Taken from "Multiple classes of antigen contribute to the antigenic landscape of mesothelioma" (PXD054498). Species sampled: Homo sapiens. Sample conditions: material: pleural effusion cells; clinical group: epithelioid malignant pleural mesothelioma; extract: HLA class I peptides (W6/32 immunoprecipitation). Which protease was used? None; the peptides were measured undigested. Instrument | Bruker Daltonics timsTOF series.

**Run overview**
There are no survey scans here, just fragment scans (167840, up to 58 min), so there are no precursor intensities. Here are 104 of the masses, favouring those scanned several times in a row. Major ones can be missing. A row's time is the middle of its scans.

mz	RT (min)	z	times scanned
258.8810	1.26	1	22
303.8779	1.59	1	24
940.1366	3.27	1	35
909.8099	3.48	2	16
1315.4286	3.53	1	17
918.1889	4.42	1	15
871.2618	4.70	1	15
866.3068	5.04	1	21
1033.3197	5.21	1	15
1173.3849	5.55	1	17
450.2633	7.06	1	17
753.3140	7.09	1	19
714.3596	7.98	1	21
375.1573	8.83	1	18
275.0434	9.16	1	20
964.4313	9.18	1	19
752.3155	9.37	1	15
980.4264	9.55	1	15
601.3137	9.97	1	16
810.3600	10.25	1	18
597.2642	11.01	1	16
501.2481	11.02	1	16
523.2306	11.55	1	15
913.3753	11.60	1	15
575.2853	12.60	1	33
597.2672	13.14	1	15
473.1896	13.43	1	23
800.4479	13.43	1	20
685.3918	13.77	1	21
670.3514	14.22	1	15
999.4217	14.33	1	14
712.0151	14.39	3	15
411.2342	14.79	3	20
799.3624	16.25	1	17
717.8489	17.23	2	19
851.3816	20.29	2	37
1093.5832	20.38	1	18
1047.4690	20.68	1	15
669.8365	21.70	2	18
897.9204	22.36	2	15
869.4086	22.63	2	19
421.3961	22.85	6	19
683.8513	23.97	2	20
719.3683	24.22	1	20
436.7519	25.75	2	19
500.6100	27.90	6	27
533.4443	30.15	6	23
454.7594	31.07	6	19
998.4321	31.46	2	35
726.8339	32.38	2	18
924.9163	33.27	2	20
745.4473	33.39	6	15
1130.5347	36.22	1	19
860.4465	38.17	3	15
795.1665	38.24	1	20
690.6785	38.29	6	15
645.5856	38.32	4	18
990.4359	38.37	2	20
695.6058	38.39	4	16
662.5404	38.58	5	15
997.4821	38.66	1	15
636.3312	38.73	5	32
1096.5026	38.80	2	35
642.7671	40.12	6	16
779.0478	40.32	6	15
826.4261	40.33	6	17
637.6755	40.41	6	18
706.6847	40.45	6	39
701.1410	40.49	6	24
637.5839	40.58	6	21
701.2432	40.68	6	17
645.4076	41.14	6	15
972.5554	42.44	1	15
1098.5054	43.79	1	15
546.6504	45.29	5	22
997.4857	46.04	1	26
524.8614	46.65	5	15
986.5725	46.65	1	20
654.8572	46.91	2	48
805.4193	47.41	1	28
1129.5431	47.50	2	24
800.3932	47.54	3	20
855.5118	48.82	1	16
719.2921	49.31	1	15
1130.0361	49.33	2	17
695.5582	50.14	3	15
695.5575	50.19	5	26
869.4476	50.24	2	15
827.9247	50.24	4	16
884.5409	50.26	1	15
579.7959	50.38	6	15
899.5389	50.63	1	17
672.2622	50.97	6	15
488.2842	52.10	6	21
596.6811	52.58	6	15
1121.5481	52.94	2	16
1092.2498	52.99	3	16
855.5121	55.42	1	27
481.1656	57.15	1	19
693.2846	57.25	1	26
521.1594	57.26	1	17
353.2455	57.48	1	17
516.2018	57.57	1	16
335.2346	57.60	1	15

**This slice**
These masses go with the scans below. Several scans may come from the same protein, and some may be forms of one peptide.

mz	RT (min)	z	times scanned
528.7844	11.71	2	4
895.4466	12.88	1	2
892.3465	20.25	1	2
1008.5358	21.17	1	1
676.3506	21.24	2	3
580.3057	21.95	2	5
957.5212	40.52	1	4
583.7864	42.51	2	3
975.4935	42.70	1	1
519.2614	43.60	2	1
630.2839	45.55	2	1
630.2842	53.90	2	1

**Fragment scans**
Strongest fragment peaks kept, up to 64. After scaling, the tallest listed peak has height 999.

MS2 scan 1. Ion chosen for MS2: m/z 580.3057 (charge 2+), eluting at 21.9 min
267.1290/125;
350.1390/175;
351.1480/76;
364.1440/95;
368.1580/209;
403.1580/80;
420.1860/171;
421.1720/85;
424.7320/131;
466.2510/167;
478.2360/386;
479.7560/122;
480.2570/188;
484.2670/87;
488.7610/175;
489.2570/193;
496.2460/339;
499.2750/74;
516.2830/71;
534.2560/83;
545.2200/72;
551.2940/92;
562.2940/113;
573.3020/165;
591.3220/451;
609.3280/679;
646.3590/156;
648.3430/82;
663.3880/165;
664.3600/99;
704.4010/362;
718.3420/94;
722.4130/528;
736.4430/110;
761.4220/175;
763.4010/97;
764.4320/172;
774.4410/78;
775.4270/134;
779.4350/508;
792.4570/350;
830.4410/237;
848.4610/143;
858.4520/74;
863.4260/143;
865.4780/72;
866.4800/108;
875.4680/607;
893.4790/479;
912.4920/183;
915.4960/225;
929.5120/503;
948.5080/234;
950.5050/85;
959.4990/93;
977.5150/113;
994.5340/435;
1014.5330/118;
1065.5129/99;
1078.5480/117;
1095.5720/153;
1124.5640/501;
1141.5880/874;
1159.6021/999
Candidates, best first: {"ETHKILGNTF": "near certain, 99%"}
From: RNA cytidine acetyltransferase (NAT10, Q9H0A0)
Fragment matches: y2 +TF 267.1290, y6 664.3600, y7 +K 792.4570, y8 +H 929.5120, b3 +ETH 368.1580, b4 +K 496.2460, b5 +I 609.3280, b6 +L 722.4130, b7 +G 779.4350, b8 +N 893.4790, b9 +T 994.5340, y3-NH3 364.1440, y4-H2O 420.1860, y4-NH3 421.1720, y5-NH3 534.2560, y6-H2O 646.3590, y7-H2O 774.4410, y7-NH3 775.4270, y8-NH3 912.4920, b3-H2O 350.1390, b4-H2O 478.2360, b5-H2O 591.3220, b6-H2O 704.4010, b7-H2O 761.4220, b8-H2O 875.4680, b9-H2O(2+) 488.7610, b9-NH3(2+) 489.2570, a8 865.4780, precursor 1159.6021, b3-H2O isotope 351.1480

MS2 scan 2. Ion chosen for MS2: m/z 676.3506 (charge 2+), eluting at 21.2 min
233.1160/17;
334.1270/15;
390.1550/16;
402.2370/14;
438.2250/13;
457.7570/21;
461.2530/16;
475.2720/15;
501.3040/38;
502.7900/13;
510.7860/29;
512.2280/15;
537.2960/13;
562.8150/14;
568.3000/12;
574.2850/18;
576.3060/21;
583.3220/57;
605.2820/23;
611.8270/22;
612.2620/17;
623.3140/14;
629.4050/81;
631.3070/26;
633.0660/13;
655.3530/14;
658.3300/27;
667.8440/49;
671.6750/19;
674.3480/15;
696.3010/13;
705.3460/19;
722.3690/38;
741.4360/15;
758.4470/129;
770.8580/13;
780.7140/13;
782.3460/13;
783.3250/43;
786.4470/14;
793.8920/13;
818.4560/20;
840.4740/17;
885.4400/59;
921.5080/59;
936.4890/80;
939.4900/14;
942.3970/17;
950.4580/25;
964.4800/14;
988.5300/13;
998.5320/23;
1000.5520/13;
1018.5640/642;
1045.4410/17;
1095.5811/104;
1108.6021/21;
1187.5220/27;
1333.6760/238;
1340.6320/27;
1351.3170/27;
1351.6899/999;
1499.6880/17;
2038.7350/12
Candidates, best first: {"EGFPYEKVVQR": "near certain, 99%"}
From: Synaptotagmin-7 (SYT7, O43581)
Fragment matches: y3 +VQR 402.2370, y4 +V 501.3040, y5 +K 629.4050, y6 +E 758.4470, y7 +Y 921.5080, y7(2+) 461.2530, y8 +P 1018.5640, y9(2+) +F 583.3220, y10(2+) +G 611.8270, b8 950.4580, y6-NH3 741.4360, y8-H2O 1000.5520, precursor-NH3(2+) 667.8440, precursor 1351.6899
Further peaks fit a co-eluting peptide: EEPLYVNAKQY/2 at m/z 677.33, with y3 438.2250, y5 623.3140, y6 722.3690, y7 885.4400, y8 998.5320, y9 1095.5811

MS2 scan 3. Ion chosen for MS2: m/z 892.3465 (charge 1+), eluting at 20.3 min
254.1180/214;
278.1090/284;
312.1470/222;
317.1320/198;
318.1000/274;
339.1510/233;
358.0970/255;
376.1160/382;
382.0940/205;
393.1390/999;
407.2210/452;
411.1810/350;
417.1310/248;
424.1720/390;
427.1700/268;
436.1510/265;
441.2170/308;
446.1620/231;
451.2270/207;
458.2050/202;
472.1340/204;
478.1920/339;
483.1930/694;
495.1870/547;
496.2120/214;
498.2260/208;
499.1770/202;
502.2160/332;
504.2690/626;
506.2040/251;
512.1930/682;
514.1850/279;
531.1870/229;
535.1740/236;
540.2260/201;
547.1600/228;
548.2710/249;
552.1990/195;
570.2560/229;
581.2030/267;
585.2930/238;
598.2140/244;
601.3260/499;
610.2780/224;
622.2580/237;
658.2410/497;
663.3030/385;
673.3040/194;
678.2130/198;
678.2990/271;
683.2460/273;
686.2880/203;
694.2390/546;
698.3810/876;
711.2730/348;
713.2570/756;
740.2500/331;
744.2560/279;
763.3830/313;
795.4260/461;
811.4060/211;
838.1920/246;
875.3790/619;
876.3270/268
Candidates, best first: {"YNDFGNY": "very likely, 90%"}
Fragment matches: b2 +YN 278.1090, b3 +D 393.1390, b4 +F 540.2260, b6 +GN 711.2730, y4-NH3 483.1930, y5-NH3 598.2140, b6-NH3 694.2390

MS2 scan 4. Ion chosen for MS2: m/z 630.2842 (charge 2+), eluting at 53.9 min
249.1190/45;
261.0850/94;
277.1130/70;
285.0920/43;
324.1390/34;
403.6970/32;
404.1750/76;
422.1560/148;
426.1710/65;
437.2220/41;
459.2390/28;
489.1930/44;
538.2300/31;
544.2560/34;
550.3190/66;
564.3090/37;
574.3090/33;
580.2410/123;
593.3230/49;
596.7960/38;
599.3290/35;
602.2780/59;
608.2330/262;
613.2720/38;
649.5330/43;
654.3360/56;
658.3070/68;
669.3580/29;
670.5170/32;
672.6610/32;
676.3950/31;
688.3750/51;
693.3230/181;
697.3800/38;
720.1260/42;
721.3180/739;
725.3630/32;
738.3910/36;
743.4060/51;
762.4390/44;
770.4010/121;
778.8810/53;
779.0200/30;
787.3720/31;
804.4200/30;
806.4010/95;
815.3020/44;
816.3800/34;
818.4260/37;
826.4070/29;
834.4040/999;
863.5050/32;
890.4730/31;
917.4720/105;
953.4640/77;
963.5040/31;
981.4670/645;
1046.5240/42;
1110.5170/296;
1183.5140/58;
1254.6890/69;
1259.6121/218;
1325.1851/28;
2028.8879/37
Candidates, best first: {"M(ox)HHWLLFEM": "near certain, 98%"}
From: HLA class II histocompatibility antigen gamma chain (CD74, P04233)
Fragment matches: y3 +FEM 426.1710, b2 +M(ox)H 285.0920, b3 +H 422.1560, b4 +W 608.2330, b5 +L 721.3180, b6 +L 834.4040, b7 +F 981.4670, b8 +E 1110.5170, y2-H2O 261.0850, b6-CH4SO 770.4010, b6-H2O 816.3800, b7-CH4SO 917.4720, b8-CH4SO 1046.5240, a4 580.2410, a5 693.3230, a6 806.4010, a7 953.4640, internal FE-CO 249.1190, internal FE 277.1130, internal HW 324.1390, internal HWL 437.2220

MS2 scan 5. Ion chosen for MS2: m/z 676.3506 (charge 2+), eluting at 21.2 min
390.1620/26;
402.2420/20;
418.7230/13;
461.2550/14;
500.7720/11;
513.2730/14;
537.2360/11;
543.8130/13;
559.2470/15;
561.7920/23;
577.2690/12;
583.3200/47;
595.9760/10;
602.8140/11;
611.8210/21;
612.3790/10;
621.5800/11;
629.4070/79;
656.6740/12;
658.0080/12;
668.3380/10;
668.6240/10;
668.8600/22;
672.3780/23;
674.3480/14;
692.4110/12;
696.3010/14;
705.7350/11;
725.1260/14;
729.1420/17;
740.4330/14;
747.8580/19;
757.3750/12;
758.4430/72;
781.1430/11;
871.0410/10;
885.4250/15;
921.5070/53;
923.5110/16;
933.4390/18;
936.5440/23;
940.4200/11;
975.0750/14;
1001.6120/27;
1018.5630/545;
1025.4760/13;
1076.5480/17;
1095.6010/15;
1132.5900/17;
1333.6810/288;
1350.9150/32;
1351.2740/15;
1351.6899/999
The same precursor as scan 2 and at about the same time. Recurring here: scan 2's y3, y5, y6, y7, y7(2+), y8, y9(2+) and y10(2+).
Candidates, best first: {"EGFPYEKVVQR": "near certain, 99%"}
From: Synaptotagmin-7 (SYT7, O43581)
Fragment matches: y3 +VQR 402.2420, y5 +KV 629.4070, y6 +E 758.4430, y7 +Y 921.5070, y7(2+) 461.2550, y8 +P 1018.5630, y9(2+) +F 583.3200, y10(2+) +G 611.8210, y5-NH3 612.3790, y6-H2O 740.4330, y8-H2O(2+) 500.7720, y10-H2O(2+) 602.8140, b8-NH3 933.4390, precursor 1351.6899, internal PYE 390.1620, internal FPYE 537.2360

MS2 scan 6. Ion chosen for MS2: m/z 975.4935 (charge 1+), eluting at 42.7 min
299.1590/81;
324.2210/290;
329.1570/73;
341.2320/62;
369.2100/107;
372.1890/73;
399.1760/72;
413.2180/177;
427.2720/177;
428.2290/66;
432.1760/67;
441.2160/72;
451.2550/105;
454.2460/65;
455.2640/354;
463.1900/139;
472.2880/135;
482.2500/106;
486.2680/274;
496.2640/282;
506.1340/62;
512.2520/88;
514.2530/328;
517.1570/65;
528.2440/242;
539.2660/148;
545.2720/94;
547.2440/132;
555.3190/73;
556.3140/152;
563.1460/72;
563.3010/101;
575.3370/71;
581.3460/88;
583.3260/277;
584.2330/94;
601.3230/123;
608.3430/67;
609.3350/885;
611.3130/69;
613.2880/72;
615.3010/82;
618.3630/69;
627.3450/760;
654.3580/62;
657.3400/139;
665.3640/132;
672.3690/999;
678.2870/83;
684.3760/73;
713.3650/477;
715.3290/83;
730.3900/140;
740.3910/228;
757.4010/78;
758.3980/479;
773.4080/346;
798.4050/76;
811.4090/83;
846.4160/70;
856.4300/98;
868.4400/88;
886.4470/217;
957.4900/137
Candidates, best first: {"MATPLLMQA": "very likely, 95%"}
From: HLA class II histocompatibility antigen gamma chain (CD74, P04233)
Fragment matches: y5 575.3370, y6 +P 672.3690, y7 +T 773.4080, b5 514.2530, b6 +L 627.3450, b7 +M 758.3980, b8 +Q 886.4470, b5-H2O 496.2640, b6-H2O 609.3350, b7-H2O 740.3910, b8-H2O 868.4400, a5 486.2680, a7 730.3900, precursor-H2O 957.4900, internal PLL 324.2210, internal PLLM 455.2640, internal PLLMQ 583.3260

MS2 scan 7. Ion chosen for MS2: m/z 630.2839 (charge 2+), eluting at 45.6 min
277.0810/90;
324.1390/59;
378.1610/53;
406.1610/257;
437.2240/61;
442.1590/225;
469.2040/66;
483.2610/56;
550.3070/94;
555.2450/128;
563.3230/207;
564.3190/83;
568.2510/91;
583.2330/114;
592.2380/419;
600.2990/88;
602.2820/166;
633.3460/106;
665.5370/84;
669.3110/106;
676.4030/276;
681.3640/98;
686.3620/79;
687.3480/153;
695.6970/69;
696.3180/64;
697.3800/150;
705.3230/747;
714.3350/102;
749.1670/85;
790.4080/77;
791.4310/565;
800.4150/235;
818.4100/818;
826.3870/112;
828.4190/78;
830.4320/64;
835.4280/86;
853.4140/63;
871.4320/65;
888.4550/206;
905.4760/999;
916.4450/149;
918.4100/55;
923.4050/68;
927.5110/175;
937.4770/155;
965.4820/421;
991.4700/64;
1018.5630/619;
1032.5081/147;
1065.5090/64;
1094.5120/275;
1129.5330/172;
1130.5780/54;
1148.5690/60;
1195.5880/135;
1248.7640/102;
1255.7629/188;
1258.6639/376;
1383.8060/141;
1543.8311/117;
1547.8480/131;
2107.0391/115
Candidates, best first: {"MHHWLLFEM(ox)": "near certain, 99%"}
From: HLA class II histocompatibility antigen gamma chain (CD74, P04233)
Fragment matches: y3 +FEM(ox) 442.1590, y4 +L 555.2450, y7 +HWL 991.4700, b3 +MHH 406.1610, b4 +W 592.2380, b5 +L 705.3230, b6 +L 818.4100, b7 +F 965.4820, b8 +E 1094.5120, y2-H2O 277.0810, b6-H2O 800.4150, a3 378.1610, a6 790.4080, a7 937.4770, internal HWL 437.2240, internal HWLL 550.3070

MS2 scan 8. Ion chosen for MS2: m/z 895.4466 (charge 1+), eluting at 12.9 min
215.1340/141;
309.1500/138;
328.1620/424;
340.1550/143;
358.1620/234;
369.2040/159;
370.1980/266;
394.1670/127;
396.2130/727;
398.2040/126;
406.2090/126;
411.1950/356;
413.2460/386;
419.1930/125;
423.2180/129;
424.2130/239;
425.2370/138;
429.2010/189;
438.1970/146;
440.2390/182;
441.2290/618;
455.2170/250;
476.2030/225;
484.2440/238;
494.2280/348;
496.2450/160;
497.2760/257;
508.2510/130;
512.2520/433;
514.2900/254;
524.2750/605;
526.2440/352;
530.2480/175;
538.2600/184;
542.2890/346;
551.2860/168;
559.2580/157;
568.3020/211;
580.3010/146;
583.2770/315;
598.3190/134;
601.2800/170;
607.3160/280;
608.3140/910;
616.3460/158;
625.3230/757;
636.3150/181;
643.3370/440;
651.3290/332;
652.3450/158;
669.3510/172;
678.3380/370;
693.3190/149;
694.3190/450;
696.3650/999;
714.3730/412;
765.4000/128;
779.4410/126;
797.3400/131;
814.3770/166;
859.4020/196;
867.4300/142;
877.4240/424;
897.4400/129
Candidates, best first: {"LAGQATTAY": "very likely, 95%"}
From: HLA class II histocompatibility antigen gamma chain (CD74, P04233)
Fragment matches: y4 455.2170, y5 +A 526.2440, b4 370.1980, b5 +A 441.2290, b6 +T 542.2890, b7 +T 643.3370, b8 +A 714.3730, y5-H2O 508.2510, y7-H2O 693.3190, y7-NH3 694.3190, b5-H2O 423.2180, b5-NH3 424.2130, b6-H2O 524.2750, b7-H2O 625.3230, b8-H2O 696.3650, a5 413.2460, a6 514.2900, precursor-H2O 877.4240, internal AGQA 328.1620

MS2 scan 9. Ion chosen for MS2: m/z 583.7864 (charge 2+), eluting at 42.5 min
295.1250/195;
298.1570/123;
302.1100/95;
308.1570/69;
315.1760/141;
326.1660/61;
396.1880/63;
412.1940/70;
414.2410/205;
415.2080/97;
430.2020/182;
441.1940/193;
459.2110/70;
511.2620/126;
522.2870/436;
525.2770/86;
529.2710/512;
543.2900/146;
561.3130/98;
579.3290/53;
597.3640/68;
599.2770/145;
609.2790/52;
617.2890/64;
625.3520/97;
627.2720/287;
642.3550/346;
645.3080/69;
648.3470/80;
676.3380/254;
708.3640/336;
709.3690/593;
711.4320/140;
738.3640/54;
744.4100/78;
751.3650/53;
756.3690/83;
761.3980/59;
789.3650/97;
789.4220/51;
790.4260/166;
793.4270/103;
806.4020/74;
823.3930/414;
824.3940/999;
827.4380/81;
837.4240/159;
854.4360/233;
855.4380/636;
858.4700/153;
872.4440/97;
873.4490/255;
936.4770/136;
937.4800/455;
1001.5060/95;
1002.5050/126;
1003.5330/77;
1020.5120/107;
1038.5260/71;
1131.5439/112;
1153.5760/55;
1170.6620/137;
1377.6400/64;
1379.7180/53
Candidates, best first: {"ETIDWKVFE": "near certain, 99%"}
From: HLA class II histocompatibility antigen gamma chain (CD74, P04233)
Fragment matches: y2 +FE 295.1250, y4 +KV 522.2870, y5 +W 708.3640, y6 +D 823.3930, y6(2+) 412.1940, y7 +I 936.4770, b4 459.2110, b7 +WKV 872.4440, b3-H2O 326.1660, b4-H2O 441.1940, b5-H2O 627.2720, b7-H2O 854.4360, b8-H2O 1001.5060, internal WKV 414.2410, internal DWK 430.2020, internal DWKV 529.2710, internal IDWK 543.2900, internal WKVF 561.3130

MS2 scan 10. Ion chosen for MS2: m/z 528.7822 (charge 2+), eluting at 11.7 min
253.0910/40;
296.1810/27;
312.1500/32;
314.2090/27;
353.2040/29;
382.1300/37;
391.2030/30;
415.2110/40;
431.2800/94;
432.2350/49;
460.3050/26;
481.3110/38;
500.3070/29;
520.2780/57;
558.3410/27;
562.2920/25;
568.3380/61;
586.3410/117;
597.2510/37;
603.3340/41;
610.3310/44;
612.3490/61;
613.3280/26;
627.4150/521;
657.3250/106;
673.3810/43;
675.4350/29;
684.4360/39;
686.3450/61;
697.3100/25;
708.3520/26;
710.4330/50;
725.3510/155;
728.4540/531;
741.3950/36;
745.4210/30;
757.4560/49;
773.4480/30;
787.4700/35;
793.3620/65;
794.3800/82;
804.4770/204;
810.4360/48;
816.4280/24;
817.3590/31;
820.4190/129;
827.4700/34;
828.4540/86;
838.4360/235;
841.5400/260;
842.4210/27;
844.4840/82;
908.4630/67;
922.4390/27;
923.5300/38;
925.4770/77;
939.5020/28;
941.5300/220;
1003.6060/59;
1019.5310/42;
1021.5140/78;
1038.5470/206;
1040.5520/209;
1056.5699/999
Candidates, best first: {"DHEKSKLSL": "near certain, 99%"}
From: U3 small nucleolar ribonucleoprotein protein MPP10 (MPHOSPH10, O00566)
Fragment matches: y4 460.3050, y6 +KS 675.4350, y7 +E 804.4770, y8 +H 941.5300, b2 +DH 253.0910, b3 +E 382.1300, b5 +KS 597.2510, b6 +K 725.3510, b7 +L 838.4360, b8 +S 925.4770, y3-H2O 314.2090, y8-H2O 923.5300, b7-H2O 820.4190, a7 810.4360, precursor-NH3(2+) 520.2780, precursor 1056.5699

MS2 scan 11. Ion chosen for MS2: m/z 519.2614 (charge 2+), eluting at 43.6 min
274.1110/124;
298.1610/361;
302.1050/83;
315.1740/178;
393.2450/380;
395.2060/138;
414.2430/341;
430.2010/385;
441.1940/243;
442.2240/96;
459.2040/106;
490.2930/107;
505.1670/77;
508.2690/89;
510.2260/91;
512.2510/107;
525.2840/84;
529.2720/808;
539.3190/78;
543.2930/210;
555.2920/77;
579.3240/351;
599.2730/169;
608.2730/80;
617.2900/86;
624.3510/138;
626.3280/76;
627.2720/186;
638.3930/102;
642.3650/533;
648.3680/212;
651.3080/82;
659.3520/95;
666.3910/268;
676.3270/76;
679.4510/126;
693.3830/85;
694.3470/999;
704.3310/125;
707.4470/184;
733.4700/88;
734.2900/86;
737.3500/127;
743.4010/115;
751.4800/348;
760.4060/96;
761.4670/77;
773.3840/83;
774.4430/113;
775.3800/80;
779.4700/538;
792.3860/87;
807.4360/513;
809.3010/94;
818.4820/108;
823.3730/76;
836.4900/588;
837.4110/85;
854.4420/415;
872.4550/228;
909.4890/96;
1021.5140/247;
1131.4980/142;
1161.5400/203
Against scan 9, this peptide measures about 129.05 Da lighter. Shared peaks include that scan's b4 and b7. Shifted by that mass: scan 9's y4 to 393.2450 (y3 here), y5 to 579.3240 (y4 here), y6 to 694.3470 (y5 here), y7 to 807.4360 (y6 here).
Candidates, best first: {"ETIDWKVF": "near certain, 99%"}
From: HLA class II histocompatibility antigen gamma chain (CD74, P04233)
Fragment matches: y3 +KVF 393.2450, y4 +W 579.3240, y5 +D 694.3470, y6 +I 807.4360, b4 459.2040, b6 +WK 773.3840, b7 +V 872.4550, y5-H2O 676.3270, y6-H2O(2+) 395.2060, b4-H2O 441.1940, b5-H2O 627.2720, b7-H2O 854.4420, internal WKV 414.2430, internal DWK 430.2010, internal DWKV 529.2720, internal IDWK 543.2930

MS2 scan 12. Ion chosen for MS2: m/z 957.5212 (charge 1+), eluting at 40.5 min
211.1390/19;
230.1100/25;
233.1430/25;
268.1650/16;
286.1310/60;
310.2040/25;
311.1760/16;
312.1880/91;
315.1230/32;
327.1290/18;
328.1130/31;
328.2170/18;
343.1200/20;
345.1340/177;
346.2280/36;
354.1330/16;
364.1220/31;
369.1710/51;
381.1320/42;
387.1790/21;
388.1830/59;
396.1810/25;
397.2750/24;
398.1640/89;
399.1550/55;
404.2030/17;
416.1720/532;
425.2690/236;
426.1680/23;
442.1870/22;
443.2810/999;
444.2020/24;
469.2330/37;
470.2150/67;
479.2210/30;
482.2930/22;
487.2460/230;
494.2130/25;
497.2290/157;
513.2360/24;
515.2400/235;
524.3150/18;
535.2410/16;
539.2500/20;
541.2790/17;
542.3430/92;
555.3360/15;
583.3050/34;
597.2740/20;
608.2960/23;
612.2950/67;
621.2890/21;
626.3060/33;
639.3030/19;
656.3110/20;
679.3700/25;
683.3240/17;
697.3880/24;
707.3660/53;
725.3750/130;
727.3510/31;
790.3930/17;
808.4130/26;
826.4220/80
Candidates, best first: {"TQDAVPLTL": "near certain, 99%"}
From: Fumarate hydratase, mitochondrial (FH, P07954)
Fragment matches: y2 +TL 233.1430, y3 +L 346.2280, y4 +P 443.2810, y5 +V 542.3430, b2 +TQ 230.1100, b3 +D 345.1340, b4 +A 416.1720, b5 +V 515.2400, b6 +P 612.2950, b7 +L 725.3750, b8 +T 826.4220, y3-H2O 328.2170, y4-H2O 425.2690, b4-H2O 398.1640, b5-H2O 497.2290, b7-H2O 707.3660, b8-H2O 808.4130, a4 388.1830, a5 487.2460, a7 697.3880, internal PL 211.1390, internal AVP 268.1650, internal DAV 286.1310, internal VPL 310.2040, internal PLT 312.1880, internal QDA 315.1230

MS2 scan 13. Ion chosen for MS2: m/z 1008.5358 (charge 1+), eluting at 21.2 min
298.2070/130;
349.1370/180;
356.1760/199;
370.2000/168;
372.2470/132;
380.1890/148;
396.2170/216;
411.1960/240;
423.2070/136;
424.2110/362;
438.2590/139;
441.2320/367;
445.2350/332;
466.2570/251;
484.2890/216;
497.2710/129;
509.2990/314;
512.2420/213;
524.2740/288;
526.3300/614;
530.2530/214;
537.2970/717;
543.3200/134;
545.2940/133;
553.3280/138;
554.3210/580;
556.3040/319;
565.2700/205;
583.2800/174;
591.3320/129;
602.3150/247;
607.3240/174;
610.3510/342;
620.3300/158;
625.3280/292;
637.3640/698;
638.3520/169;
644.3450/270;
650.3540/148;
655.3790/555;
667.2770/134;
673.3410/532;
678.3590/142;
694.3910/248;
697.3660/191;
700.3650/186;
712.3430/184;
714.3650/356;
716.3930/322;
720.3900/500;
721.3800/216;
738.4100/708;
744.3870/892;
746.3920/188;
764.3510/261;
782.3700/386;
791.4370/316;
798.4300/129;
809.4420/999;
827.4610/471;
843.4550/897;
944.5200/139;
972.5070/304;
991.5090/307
Compared with scan 8, this peptide measures about 113.09 Da heavier. Shifted by that mass: scan 8's b5 to 554.3210 (b6 here), b6 to 655.3790 (b7 here), b8 to 827.4610 (b9 here).
Candidates, best first: {"LLAGQATTAY": "very likely, 95%"}
From: HLA class II histocompatibility antigen gamma chain (CD74, P04233)
Fragment matches: y8 782.3700, b3 +LLA 298.2070, b6 +GQA 554.3210, b7 +T 655.3790, b9 +TA 827.4610, y8-H2O 764.3510, b5-NH3 466.2570, b6-NH3 537.2970, b7-H2O 637.3640, b7-NH3 638.3520, b8-H2O 738.4100, b9-H2O 809.4420, a6 526.3300, precursor-NH3 991.5090

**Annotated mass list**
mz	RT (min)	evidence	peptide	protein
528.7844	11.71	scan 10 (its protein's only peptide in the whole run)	DHEKSKLSL	MPHOSPH10 (rests on one peptide)
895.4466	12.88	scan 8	LAGQATTAY	CD74
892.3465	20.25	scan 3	YNDFGNY	-
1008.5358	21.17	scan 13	LLAGQATTAY	CD74
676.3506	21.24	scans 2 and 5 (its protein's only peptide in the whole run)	EGFPYEKVVQR	SYT7 (rests on one peptide)
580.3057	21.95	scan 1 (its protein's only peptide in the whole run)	ETHKILGNTF	NAT10 (rests on one peptide)
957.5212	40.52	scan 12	TQDAVPLTL	FH
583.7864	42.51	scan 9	ETIDWKVFE	CD74
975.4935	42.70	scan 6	MATPLLMQA	CD74
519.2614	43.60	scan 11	ETIDWKVF	CD74
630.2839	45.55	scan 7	MHHWLLFEM(ox)	CD74
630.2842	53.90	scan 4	M(ox)HHWLLFEM	CD74

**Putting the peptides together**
- Scans 4, 6, 7, 8, 9, 11 and 13: 6 peptides of HLA class II histocompatibility antigen gamma chain (CD74, P04233). These scans cover residues 60-69, 109-117, 174-182 and 185-193 of its 296 residues.